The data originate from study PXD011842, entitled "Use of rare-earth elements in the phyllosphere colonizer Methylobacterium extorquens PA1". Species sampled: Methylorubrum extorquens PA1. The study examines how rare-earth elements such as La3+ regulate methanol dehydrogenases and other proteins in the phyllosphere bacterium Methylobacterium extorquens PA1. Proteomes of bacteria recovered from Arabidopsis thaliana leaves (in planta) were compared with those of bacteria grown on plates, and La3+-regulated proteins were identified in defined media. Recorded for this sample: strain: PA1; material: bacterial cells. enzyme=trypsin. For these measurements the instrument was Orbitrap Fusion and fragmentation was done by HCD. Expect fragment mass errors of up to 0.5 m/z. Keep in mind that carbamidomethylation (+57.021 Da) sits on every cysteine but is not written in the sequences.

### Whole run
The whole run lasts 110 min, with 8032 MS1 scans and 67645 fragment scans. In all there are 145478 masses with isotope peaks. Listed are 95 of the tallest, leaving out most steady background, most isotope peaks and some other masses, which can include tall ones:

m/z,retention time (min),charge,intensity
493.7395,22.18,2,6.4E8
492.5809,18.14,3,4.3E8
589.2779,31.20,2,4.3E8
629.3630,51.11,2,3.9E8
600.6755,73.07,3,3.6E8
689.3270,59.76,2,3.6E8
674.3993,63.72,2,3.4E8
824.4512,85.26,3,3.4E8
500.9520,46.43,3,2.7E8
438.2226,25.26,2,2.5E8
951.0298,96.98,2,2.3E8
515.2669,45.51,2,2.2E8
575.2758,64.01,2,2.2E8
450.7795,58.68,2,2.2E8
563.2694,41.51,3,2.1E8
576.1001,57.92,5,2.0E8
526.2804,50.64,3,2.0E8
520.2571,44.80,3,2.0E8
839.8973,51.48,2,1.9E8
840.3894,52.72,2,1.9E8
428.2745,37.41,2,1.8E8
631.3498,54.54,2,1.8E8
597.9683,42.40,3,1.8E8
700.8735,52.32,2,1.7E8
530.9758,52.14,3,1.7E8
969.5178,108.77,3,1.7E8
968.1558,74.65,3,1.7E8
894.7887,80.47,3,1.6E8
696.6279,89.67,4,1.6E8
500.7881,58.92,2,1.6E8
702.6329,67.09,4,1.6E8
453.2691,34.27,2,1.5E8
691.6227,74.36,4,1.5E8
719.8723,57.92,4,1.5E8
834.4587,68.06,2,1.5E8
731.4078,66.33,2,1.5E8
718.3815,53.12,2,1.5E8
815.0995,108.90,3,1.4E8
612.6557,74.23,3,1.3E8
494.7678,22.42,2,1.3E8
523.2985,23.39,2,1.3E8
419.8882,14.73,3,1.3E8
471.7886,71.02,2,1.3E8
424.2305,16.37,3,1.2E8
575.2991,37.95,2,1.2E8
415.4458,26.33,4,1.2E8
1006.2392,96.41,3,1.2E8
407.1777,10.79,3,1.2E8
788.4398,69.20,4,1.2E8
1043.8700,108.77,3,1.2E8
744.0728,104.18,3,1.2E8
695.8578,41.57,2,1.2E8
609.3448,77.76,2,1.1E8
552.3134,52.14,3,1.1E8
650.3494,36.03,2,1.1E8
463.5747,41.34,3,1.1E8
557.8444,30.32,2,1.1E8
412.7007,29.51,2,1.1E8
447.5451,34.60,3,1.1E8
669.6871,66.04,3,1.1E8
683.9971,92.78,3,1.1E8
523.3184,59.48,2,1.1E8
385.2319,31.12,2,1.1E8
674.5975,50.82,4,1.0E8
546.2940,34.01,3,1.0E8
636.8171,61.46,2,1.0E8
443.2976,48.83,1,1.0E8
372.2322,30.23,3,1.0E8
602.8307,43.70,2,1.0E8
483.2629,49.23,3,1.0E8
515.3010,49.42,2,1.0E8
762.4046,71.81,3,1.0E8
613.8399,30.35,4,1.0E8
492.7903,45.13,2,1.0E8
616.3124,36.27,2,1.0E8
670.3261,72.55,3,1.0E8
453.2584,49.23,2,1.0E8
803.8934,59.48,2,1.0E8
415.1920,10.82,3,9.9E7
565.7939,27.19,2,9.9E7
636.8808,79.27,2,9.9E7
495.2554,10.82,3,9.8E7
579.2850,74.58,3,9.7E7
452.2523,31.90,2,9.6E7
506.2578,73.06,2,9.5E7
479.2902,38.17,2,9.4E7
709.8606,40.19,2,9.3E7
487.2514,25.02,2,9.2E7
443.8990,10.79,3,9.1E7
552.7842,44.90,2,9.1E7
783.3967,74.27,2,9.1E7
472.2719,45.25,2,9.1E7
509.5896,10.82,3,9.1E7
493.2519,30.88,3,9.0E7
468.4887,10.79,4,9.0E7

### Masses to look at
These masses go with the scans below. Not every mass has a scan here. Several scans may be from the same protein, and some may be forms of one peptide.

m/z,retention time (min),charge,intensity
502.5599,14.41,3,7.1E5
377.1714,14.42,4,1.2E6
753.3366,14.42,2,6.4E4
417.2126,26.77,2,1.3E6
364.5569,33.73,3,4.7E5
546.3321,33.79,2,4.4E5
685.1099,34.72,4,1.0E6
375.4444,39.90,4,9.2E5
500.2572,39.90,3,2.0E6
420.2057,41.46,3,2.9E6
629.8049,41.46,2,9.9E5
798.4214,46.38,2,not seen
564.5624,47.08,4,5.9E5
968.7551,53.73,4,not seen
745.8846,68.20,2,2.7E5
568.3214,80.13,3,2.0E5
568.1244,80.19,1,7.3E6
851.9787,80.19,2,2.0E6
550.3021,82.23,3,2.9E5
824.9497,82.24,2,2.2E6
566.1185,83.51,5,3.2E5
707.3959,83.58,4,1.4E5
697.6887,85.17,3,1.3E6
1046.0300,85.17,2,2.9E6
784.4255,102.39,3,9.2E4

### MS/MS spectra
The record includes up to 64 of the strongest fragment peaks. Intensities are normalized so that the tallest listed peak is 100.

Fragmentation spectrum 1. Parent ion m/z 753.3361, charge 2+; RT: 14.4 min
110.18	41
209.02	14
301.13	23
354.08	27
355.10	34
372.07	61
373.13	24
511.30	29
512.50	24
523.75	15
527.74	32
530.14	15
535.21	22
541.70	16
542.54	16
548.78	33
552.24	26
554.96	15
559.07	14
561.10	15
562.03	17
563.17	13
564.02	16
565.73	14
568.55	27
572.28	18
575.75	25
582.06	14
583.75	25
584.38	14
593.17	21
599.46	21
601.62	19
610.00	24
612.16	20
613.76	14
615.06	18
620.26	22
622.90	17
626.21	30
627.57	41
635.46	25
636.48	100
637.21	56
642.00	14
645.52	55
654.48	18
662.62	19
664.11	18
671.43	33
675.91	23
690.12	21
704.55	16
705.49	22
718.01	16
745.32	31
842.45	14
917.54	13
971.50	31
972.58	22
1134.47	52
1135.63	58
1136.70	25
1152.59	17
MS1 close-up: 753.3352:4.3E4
Best candidate: AYHYETDDGVHAK
Assignment confidence: 99%
Interpreted peaks: y11²⁺ 636.48, b3 372.07, y10 1134.47, imm H 110.18, y3 355.10, y9 971.50, prec-NH3²⁺ 745.32, y6 626.21, y5 511.30, b3-H2O 354.08, y9 M+1 972.58, b4 535.21, b5 664.11, y12²⁺ 718.01, y8 842.45

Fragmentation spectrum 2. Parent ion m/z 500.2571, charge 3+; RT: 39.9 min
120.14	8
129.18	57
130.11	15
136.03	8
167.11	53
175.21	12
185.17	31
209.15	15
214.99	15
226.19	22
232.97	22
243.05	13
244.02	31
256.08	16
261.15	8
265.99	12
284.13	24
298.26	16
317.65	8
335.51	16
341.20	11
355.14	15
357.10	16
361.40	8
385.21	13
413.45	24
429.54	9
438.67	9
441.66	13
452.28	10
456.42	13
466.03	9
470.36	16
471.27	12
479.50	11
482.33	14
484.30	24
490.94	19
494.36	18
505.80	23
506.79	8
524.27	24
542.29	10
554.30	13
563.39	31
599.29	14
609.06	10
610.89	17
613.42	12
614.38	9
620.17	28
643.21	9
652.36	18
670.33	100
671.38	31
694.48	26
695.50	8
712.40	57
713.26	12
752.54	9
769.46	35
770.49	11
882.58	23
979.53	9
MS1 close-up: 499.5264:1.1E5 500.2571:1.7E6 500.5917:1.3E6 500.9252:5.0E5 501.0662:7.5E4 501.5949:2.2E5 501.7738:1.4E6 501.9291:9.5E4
Best candidate: EMLDKLVGEEAHK
Assignment confidence: 99%
Interpreted peaks: y6 670.33, b6-H2O 712.40, y1-H2O 129.18, y7 769.46, y10²⁺ 563.39, y6 M+1 671.38, y11²⁺ 620.17, y2 284.13, y4 484.30, y9²⁺ 505.80, y8 882.58, prec-H2O³⁺ 494.36, y3 355.14, b5-H2O or b11-H2O²⁺ 599.29, y7²⁺ 385.21, b6-H2O M+1 713.26, y5 613.42, y7 M+1 770.49, b2 261.15

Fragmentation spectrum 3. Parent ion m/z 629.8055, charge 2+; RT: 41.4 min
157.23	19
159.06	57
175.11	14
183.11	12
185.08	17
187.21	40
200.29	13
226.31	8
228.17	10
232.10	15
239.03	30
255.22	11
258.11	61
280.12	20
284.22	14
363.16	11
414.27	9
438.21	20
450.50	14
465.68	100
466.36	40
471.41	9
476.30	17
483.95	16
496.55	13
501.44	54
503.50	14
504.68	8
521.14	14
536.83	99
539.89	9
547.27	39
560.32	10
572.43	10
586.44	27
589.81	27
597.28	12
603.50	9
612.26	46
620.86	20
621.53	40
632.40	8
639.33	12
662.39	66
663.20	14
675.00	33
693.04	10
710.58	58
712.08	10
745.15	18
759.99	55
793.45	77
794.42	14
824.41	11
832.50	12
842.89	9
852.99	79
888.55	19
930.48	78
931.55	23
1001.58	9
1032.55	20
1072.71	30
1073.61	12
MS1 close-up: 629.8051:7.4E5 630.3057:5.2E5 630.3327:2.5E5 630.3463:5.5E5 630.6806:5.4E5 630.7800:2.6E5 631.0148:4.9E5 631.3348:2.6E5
Best candidate: SVAAHMDALMGR
Assignment confidence: 99%
Interpreted peaks: y8²⁺ 465.68, y10²⁺ 536.83, y8 930.48, y7 793.45, y6 662.39, b3 258.11, a2 159.06, y9²⁺ 501.44, b5 466.36, b2 187.21, y5 547.27, y10 1072.71, y11²⁺ 586.44, y8 M+1 931.55, a5 438.21, prec-H2O²⁺ 620.86, y1-H2O 157.23, y4 476.30, y2 232.10, y7 M+1 794.42, y1 175.11, y6 M+1 663.20, y10 M+1 1073.61, b6 597.28, y3 363.16, y9 1001.58

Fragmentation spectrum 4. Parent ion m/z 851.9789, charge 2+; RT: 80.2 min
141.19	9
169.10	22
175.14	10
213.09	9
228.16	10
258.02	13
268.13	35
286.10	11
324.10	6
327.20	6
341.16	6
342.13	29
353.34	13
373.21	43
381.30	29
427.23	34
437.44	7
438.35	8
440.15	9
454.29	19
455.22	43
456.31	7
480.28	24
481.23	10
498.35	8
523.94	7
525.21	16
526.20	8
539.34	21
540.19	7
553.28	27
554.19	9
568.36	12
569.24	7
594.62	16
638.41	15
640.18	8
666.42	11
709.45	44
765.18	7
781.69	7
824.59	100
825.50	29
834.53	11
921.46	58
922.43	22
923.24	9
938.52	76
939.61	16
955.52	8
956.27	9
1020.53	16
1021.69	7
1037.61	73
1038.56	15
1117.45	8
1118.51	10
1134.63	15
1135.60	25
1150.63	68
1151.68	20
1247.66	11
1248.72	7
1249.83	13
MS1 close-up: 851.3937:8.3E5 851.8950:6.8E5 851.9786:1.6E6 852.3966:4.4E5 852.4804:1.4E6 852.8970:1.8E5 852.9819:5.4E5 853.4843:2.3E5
Best candidate: DGLPAVIVNPSTPIGPR
Assignment confidence: 99%
Interpreted peaks: y8 824.59, y9 938.52, y10 1037.61, y11 1150.63, y9-NH3 921.46, y14²⁺ or y7-H2O 709.45, b3-H2O 268.13, y8 M+1 825.50, b6 553.28, y9-NH3 M+1 922.43, y5 539.34, y11 M+1 1151.68, b5 454.29, y10-NH3 1020.53, y9 M+1 939.61, y10 M+1 1038.56, a7 638.41, y12 1249.83, a3 258.02, b3 286.10, b7 666.42, y1 175.14, b6 M+1 554.19, y10-NH3 M+1 1021.69, y5 M+1 540.19

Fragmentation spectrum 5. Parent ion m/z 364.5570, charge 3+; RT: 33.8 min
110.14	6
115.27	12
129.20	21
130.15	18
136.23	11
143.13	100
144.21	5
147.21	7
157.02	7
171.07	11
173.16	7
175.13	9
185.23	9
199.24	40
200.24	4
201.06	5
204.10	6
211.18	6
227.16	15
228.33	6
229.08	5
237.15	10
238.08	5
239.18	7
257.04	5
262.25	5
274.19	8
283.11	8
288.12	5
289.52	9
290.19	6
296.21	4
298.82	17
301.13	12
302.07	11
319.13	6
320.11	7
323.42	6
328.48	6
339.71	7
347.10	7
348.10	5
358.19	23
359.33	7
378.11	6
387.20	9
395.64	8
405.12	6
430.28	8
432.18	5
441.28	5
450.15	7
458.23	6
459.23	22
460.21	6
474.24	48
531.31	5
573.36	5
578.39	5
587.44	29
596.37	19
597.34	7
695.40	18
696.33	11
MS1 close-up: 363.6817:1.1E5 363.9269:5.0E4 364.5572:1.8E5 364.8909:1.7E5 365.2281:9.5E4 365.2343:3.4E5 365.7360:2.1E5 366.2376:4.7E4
Best candidate: GLLIVHTGPGK
Assignment confidence: 99%
Interpreted peaks: a2 143.13, y4 358.19, y5 459.23, y6 596.37, y7 695.40, y6²⁺ 298.82, y3 301.13, b2 171.07, b8-H2O²⁺ 387.20, y3-H2O 283.11, y6 M+1 597.34, y4 M+1 359.33, y1 147.21, imm H 110.14, y5 M+1 460.21, y2 204.10

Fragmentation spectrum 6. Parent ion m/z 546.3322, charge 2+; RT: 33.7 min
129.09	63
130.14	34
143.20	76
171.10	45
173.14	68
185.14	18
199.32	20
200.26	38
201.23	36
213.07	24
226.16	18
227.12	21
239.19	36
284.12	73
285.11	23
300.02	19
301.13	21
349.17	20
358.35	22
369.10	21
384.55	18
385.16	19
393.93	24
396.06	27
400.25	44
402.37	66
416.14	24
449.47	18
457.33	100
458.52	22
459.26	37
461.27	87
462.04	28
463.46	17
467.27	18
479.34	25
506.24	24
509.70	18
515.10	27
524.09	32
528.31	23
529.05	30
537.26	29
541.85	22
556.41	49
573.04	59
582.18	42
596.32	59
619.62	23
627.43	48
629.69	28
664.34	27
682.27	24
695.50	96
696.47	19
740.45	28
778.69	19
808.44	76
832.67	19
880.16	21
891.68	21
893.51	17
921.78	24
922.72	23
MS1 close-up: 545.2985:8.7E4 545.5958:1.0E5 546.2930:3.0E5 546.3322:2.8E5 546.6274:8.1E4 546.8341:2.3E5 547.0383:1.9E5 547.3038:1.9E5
Same neutral mass as scan 5, in a different charge state and at about the same time. Recurring here: scan 5's b2, y3, y4, y5, y6 and y7.
Best candidate: GLLIVHTGPGK
Assignment confidence: 99%
Interpreted peaks: y7 695.50, y9²⁺ 461.27, y8 808.44, a2 143.20, b3 284.12, y1-H2O 129.09, y6 596.32, b2 171.10, y5 459.26, prec-H2O²⁺ 537.26, y4 358.35, y3 301.13, y7 M+1 696.47

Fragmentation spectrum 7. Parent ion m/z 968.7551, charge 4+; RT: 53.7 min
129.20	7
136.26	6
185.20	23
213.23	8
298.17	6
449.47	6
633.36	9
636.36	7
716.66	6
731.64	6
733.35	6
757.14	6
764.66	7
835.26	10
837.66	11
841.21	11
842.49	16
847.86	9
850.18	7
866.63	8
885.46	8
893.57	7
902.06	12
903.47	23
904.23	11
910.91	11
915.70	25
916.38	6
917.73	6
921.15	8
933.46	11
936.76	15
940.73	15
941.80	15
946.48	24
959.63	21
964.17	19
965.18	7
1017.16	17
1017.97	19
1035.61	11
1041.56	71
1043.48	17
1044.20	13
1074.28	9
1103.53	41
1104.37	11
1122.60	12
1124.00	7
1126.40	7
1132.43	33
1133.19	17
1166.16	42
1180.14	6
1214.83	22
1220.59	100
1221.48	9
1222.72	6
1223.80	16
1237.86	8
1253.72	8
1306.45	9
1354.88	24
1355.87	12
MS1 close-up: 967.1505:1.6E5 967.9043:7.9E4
Best candidate: IVYTSSVATIKPHDDGTPADETRPLTPETAIGAYKR at M+1
Assignment confidence: 99%
Interpreted peaks: y34³⁺ 1220.59, y29³⁺ 1041.56, y33³⁺ 1166.16, y31³⁺ 1103.53, y32³⁺ 1132.43, y26³⁺ 946.48, y25²⁺ 1354.88, y25³⁺ 903.47, a2 185.20, y17²⁺ 959.63, prec-H2O⁴⁺ 964.17, y19²⁺ 1043.48, y21²⁺ 1122.60, y16²⁺ 902.06, y15²⁺ 837.66, b10 1035.61, b18-NH3²⁺ or b18-H2O²⁺ 933.46, y30³⁺ 1074.28, y24²⁺ 1306.45, b6-H2O 633.36, y23²⁺ 1237.86, b2 213.23, b17²⁺ 893.57, y22²⁺ 1180.14, imm Y 136.26, b14²⁺ 757.14

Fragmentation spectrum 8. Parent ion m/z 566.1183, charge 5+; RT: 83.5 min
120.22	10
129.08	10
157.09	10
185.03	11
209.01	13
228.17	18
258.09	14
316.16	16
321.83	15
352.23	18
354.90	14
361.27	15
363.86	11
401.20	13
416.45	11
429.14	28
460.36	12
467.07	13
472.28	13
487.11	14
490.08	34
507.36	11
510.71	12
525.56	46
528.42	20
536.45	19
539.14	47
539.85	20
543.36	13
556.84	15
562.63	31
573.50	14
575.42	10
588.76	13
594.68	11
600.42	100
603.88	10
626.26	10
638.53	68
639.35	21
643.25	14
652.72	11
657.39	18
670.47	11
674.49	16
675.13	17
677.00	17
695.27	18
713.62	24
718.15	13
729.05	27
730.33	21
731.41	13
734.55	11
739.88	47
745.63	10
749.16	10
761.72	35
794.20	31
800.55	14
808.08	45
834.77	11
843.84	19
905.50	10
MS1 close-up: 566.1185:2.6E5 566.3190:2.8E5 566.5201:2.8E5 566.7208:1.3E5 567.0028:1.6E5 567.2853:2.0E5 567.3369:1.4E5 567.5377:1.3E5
Best candidate: IPAFVDTGLNLAHVDDVAAGHLLALRK
Assignment confidence: 99%
Interpreted peaks: y5 600.42, y18³⁺ 638.53, y15³⁺ 539.14, y14²⁺ 739.88, y10²⁺ 525.56, y15²⁺ 808.08, y9²⁺ 490.08, prec-H2O⁵⁺ 562.63, b4 429.14, y6 713.62, b5 528.42, b6 643.25, y3 416.45, imm F 120.22

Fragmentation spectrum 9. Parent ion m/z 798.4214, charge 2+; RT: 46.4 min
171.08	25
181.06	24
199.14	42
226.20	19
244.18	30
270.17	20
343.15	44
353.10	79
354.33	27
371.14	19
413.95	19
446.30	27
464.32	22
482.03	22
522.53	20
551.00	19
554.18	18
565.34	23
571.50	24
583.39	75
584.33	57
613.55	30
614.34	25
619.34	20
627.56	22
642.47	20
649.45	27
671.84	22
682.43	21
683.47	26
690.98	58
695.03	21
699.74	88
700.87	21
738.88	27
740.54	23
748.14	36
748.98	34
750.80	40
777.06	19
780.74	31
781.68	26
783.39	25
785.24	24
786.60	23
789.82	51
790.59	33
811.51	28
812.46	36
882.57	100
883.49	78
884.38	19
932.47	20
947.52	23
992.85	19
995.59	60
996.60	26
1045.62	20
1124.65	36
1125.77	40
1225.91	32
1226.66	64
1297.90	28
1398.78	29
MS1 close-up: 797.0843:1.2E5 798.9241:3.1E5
Best candidate: TPTATEIAEVHASLR
Assignment confidence: 99%
Interpreted peaks: y8 882.57, y13²⁺ 699.74, y5 583.39, y9 995.59, prec-H2O²⁺ 789.82, b2 199.14, y10 1124.65, y14²⁺ 748.14, y11²⁺ 613.55, y7 811.51, y4 446.30, y9 M+1 996.60, a2 171.08, b2-H2O 181.06, y5-H2O 565.34, y6 682.43, y2-H2O 270.17, b4 371.14

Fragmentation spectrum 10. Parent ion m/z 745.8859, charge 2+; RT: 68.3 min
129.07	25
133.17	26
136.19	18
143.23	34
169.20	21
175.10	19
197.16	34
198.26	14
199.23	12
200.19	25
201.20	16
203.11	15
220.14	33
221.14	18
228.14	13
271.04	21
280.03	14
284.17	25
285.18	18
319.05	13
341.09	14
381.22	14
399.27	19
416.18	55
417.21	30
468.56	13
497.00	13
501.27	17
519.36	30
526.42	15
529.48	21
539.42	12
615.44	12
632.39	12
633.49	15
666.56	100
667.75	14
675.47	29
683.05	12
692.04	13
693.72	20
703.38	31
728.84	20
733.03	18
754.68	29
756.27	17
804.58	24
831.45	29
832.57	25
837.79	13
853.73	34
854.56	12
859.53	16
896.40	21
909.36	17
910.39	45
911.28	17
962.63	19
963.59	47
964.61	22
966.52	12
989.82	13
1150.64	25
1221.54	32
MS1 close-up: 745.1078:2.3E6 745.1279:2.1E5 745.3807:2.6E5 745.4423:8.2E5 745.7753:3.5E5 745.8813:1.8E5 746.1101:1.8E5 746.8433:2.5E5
Best candidate: GIGTSLMQASLDAAR
Assignment confidence: 90%
Interpreted peaks: b5 416.18, a2 143.23, y7 703.38, y8 831.45, a3 200.19, b6 or y10-H2O²⁺ 529.48, y9 962.63, y1 175.10, a6 501.27, b9 859.53, b3 228.14, y6 632.39

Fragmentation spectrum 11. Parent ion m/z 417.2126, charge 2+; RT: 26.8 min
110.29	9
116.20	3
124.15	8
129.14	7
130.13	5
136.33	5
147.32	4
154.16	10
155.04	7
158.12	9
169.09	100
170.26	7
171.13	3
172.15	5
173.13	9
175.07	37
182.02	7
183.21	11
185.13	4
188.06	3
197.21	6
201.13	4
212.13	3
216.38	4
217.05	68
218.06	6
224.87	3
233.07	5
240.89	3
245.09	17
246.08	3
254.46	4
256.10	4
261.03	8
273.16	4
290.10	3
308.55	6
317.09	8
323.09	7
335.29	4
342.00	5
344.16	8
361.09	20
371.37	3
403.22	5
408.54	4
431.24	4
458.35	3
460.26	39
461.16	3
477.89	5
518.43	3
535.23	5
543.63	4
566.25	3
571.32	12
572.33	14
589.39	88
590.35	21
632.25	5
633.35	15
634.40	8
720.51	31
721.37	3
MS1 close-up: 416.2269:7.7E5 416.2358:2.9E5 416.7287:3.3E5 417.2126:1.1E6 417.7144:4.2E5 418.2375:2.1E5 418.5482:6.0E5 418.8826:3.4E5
Best candidate: LMEVADR
Assignment confidence: 98%
Interpreted peaks: y5 589.39, a2 217.05, y4 460.26, y1 175.07, y6 720.51, y5 M+1 590.35, y3 361.09, b2 245.09, y5-NH3 572.33, y5-H2O 571.32, y1-NH3 158.12, y3-NH3 344.16, y2-NH3 273.16, y4 M+1 461.16, y2 290.10, y6 M+1 721.37

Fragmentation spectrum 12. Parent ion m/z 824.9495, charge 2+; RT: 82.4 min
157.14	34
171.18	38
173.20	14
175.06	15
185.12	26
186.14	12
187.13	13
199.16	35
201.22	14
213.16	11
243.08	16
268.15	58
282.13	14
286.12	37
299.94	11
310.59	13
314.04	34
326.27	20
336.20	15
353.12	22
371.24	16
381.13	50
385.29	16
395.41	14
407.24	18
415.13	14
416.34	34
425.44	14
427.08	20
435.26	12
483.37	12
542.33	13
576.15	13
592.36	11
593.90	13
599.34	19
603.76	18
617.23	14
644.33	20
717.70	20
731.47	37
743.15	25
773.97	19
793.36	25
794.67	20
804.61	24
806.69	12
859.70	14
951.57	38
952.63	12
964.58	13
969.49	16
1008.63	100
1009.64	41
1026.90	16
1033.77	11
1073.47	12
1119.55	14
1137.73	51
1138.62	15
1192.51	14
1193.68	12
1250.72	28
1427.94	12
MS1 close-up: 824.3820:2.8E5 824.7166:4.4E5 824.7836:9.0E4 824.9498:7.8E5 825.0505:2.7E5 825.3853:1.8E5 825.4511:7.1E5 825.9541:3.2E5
Best candidate: VVSILEGGYSLDGLAR
Assignment confidence: 99%
Interpreted peaks: y10 1008.63, b3-H2O 268.15, y11 1137.73, y10 M+1 1009.64, y9 951.57, a2 171.18, b3 286.12, y7 731.47, b2 199.16, y4 416.34, y1-H2O 157.14, y12 1250.72, y6 644.33, a4 371.24, y1 175.06, y11 M+1 1138.62, y9 M+1 952.63

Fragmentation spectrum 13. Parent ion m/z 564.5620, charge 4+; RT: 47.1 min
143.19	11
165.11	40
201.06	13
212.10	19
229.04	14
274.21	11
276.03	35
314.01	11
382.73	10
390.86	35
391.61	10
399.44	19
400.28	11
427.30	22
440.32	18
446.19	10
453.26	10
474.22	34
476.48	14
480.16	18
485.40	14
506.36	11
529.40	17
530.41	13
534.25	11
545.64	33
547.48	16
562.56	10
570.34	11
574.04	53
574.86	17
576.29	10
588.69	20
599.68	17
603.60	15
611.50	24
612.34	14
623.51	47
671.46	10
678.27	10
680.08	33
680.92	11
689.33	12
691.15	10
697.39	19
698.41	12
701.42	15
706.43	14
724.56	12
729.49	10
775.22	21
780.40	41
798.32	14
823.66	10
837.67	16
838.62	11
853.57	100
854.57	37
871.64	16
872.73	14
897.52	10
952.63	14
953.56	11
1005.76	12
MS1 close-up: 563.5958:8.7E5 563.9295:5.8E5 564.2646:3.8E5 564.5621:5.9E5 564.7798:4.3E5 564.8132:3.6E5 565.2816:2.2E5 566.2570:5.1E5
Best candidate: RPSSTPATVLVGHDLIHAEVR
Assignment confidence: 99%
Interpreted peaks: y10²⁺ 574.04, y11²⁺ 623.51, y14²⁺ or b8-H2O 780.40, y4 474.22, y9²⁺ 545.64, y12²⁺ 680.08, y5 611.50, b7 697.39, b5 529.40, y7 837.67, y6-H2O 706.43, b8 798.32, y8 952.63, y6 724.56, y2 274.21, y7 M+1 838.62, b6²⁺ 314.01, b9 897.52, y13²⁺ 729.49

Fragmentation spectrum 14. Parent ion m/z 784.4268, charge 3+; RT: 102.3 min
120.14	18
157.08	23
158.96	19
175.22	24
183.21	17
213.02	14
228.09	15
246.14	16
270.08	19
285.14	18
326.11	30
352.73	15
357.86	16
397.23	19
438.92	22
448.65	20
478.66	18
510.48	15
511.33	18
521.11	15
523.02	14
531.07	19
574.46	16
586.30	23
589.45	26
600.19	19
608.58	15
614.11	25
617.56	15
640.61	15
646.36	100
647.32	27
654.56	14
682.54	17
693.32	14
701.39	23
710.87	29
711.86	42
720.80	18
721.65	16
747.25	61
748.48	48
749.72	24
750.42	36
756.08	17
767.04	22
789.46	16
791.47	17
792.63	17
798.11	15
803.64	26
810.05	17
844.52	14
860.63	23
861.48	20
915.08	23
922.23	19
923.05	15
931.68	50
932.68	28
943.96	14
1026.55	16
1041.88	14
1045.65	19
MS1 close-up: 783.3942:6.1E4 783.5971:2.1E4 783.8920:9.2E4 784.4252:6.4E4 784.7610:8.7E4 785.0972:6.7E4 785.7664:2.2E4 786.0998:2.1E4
Best candidate: DKAPAFAPIDPALIALTGAVEDR
Assignment confidence: 99%
Interpreted peaks: y6 646.36, y7 747.25, y9 931.68, b14²⁺ 710.87, y9 M+1 932.68, y6 M+1 647.32, y5 589.45, y1 175.22, b7 701.39, y8 860.63, imm F 120.14, b10 1026.55, y10²⁺ 523.02, b13²⁺ or y13-H2O²⁺ 654.56

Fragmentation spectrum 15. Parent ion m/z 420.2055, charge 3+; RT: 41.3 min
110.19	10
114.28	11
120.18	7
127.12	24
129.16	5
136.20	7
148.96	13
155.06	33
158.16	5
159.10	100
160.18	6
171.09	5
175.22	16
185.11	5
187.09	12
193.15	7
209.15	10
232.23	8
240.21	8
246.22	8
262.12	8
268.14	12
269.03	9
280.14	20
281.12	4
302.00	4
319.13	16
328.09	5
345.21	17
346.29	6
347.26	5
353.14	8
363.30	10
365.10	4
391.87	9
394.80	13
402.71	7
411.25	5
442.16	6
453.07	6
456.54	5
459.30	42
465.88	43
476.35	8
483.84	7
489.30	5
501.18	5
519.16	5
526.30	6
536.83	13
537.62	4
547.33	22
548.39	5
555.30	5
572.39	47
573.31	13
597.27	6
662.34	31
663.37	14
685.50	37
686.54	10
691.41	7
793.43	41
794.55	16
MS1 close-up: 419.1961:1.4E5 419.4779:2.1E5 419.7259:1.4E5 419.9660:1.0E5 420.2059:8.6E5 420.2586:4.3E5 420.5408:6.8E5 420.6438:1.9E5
The same neutral mass as scan 3, in a different charge state and at about the same time. The peaks in common include scan 3's y3, y4, y5, y6, y7, y8²⁺, y9²⁺ and y10²⁺.
Best candidate: SVAAHMDALMGR
Assignment confidence: 99%
Interpreted peaks: a2 159.10, y8²⁺ 465.88, y4-NH3 459.30, y7 793.43, y6 662.34, y5 547.33, y3-H2O 345.21, y7 M+1 794.55, y1 175.22, y6 M+1 663.37, y10²⁺ 536.83, b2 187.09, y3 363.30, imm H 110.19, y4 476.35, b3-H2O 240.21, y2 232.23, b6 597.27, y9²⁺ 501.18, y1-NH3 158.16, y5 M+1 548.39

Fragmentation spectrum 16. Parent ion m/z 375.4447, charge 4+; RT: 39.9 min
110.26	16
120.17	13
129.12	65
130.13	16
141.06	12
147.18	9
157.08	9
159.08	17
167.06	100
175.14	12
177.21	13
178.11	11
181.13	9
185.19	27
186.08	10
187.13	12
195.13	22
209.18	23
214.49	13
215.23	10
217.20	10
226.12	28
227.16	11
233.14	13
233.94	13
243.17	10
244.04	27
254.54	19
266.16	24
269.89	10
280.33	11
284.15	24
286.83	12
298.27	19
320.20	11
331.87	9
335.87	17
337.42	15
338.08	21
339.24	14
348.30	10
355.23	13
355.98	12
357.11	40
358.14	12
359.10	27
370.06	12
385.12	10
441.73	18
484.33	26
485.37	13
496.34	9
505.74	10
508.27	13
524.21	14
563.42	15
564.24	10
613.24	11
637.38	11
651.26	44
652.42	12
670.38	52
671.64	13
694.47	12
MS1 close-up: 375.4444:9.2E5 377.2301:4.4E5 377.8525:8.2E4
Same neutral mass as scan 2, in a different charge state and at about the same time. The peaks in common include scan 2's y2, y3, y4, y5, y6, y9²⁺ and y10²⁺.
Best candidate: EMLDKLVGEEAHK
Assignment confidence: 99%
Interpreted peaks: y1-H2O 129.12, y6 670.38, y4 484.33, y2 284.15, y8²⁺ 441.73, y6²⁺ 335.87, imm H 110.26, y10²⁺ 563.42, b9²⁺ 508.27, a2 233.14, y3 355.23, y5 613.24, y9²⁺ 505.74, y1 147.18

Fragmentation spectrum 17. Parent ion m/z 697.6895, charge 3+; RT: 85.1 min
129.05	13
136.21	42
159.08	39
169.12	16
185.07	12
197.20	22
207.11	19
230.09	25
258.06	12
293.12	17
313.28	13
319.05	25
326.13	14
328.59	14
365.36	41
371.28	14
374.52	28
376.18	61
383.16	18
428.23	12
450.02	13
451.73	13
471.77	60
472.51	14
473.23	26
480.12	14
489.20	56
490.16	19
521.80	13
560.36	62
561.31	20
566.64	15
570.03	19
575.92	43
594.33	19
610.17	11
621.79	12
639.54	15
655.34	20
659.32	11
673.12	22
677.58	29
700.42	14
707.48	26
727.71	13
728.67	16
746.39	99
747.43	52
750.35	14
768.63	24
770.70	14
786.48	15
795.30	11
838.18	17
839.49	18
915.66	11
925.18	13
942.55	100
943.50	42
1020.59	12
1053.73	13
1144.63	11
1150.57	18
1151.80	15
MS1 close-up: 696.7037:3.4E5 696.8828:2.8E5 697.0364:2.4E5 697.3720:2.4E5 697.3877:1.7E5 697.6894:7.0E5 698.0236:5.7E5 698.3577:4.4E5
Best candidate: GATGADTVIAYEPVWAIGSGR
Assignment confidence: 99%
Interpreted peaks: y9 942.55, y7 746.39, y6 560.36, y4 376.18, y9²⁺ 471.77, y5 489.20, y7 M+1 747.43, imm Y 136.21, y9 M+1 943.50, imm W 159.08, b6 473.23, y3 319.05, b3 230.09, y6 M+1 561.31, b8-H2O 655.34, y5 M+1 490.16, b9 786.48, b2 129.05, b11 1020.59

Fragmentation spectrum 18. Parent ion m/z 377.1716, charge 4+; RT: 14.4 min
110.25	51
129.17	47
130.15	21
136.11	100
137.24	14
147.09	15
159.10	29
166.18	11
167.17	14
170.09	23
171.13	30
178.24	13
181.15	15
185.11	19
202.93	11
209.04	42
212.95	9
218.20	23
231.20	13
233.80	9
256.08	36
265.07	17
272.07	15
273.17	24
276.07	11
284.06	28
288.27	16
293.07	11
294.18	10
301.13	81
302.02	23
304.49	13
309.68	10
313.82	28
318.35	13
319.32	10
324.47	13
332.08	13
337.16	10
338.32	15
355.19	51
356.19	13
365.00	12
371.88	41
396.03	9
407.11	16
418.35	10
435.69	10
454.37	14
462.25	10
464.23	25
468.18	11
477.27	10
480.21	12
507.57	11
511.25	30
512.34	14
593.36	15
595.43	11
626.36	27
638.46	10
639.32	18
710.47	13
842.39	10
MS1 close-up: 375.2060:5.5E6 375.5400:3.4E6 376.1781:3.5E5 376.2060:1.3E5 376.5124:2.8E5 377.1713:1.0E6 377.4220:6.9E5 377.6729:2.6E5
The same neutral mass as scan 1, in a different charge state and at about the same time. The peaks in common include that scan's y3, y5, y6 and y8.
Best candidate: AYHYETDDGVHAK
Assignment confidence: 99%
Interpreted peaks: imm Y 136.11, imm H 110.25, y3 355.19, y1-H2O 129.17, y5 511.25, y6²⁺ 313.82, y6 626.36, y2 218.20, y1 147.09, y4 454.37, y3 M+1 356.19, y8 842.39, y3-H2O 337.16

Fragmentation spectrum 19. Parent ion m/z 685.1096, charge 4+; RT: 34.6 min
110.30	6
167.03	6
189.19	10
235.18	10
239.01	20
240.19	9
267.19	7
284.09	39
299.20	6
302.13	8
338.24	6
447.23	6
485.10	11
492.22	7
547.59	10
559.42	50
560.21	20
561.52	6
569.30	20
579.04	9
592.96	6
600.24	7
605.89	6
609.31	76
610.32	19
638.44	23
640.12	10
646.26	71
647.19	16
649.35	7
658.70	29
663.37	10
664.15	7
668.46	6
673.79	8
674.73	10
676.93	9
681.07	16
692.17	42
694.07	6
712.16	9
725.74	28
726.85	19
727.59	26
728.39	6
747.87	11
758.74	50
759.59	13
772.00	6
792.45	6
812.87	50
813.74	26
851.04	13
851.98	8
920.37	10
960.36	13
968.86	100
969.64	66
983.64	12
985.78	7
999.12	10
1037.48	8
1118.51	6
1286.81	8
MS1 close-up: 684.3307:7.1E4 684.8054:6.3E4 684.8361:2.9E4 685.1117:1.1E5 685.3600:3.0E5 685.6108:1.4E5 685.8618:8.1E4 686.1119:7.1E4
Best candidate: STLYVTHPSAVEHVVPTGHPERPAR
Assignment confidence: 99%
Interpreted peaks: y18²⁺ 968.86, y11²⁺ 609.31, y18³⁺ 646.26, y21³⁺ 758.74, y22³⁺ 812.87, y10²⁺ 559.42, y19³⁺ 692.17, b3-H2O 284.09, y12²⁺ 658.70, y20³⁺ or y6 725.74, b2 189.19, y17²⁺ 920.37, b13²⁺ 712.16, b3 302.13, y19²⁺ 1037.48, y12-H2O²⁺ 649.35, b4-H2O 447.23, imm H 110.30

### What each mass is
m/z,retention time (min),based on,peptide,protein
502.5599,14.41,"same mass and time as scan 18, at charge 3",AYHYETDDGVHAK,tpiA
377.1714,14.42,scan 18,AYHYETDDGVHAK,tpiA
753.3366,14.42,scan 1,AYHYETDDGVHAK,tpiA
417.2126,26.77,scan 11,LMEVADR,Histone deacetylase family protein (A0AAX3WQU1)
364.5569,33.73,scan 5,GLLIVHTGPGK,cobO
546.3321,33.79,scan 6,GLLIVHTGPGK,cobO
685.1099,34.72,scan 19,STLYVTHPSAVEHVVPTGHPERPAR,Histone deacetylase family protein (A0AAX3WQU1)
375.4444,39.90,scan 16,EMLDKLVGEEAHK,tpiA
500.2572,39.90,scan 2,EMLDKLVGEEAHK,tpiA
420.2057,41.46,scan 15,SVAAHMDALMGR,Histone deacetylase family protein (A0AAX3WQU1)
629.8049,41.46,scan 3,SVAAHMDALMGR,Histone deacetylase family protein (A0AAX3WQU1)
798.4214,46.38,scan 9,TPTATEIAEVHASLR,tpiA
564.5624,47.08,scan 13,RPSSTPATVLVGHDLIHAEVR,Photosystem reaction center subunit H (A0A1S1P0L6)
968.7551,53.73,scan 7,IVYTSSVATIKPHDDGTPADETRPLTPETAIGAYKR at M+1,Putative dihydroflavonol-4-reductase (Dihydrokaempferol 4-reductase) (A0A2N9ATM1)
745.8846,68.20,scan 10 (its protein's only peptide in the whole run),GIGTSLMQASLDAAR,N-acetyltransferase (A0AAX3WFP1) (rests on one peptide)
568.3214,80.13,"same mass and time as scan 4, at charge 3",DGLPAVIVNPSTPIGPR,Putative dihydroflavonol-4-reductase (Dihydrokaempferol 4-reductase) (A0A2N9ATM1)
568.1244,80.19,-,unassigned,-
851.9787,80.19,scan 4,DGLPAVIVNPSTPIGPR,Putative dihydroflavonol-4-reductase (Dihydrokaempferol 4-reductase) (A0A2N9ATM1)
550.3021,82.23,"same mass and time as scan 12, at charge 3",VVSILEGGYSLDGLAR,Histone deacetylase family protein (A0AAX3WQU1)
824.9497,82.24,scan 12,VVSILEGGYSLDGLAR,Histone deacetylase family protein (A0AAX3WQU1)
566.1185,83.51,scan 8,IPAFVDTGLNLAHVDDVAAGHLLALRK,Putative dihydroflavonol-4-reductase (Dihydrokaempferol 4-reductase) (A0A2N9ATM1)
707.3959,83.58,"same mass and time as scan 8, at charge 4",IPAFVDTGLNLAHVDDVAAGHLLALRK,Putative dihydroflavonol-4-reductase (Dihydrokaempferol 4-reductase) (A0A2N9ATM1)
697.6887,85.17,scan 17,GATGADTVIAYEPVWAIGSGR,tpiA
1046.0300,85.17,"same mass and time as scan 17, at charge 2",GATGADTVIAYEPVWAIGSGR,tpiA
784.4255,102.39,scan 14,DKAPAFAPIDPALIALTGAVEDR,ruvA

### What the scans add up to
- Scans 1, 2, 9, 16, 17 and 18: 4 peptides of Triosephosphate isomerase (tpiA, A0A1S1P1P8, Methylorubrum extorquens). These scans cover residues 105-117 and 159-207 of its 254 residues.
- Scans 3, 11, 12, 15 and 19: 4 peptides of Histone deacetylase family protein (KEC54_16650, A0AAX3WQU1, Methylorubrum extorquens). These scans cover residues 2-26, 270-276 and 282-309 of its 309 residues.
- Scans 4, 7 and 8: 3 peptides of Putative dihydroflavonol-4-reductase (Dihydrokaempferol 4-reductase) (TK0001_4085, A0A2N9ATM1, Methylorubrum extorquens). These scans cover residues 126-161, 177-193 and 212-238 of its 347 residues.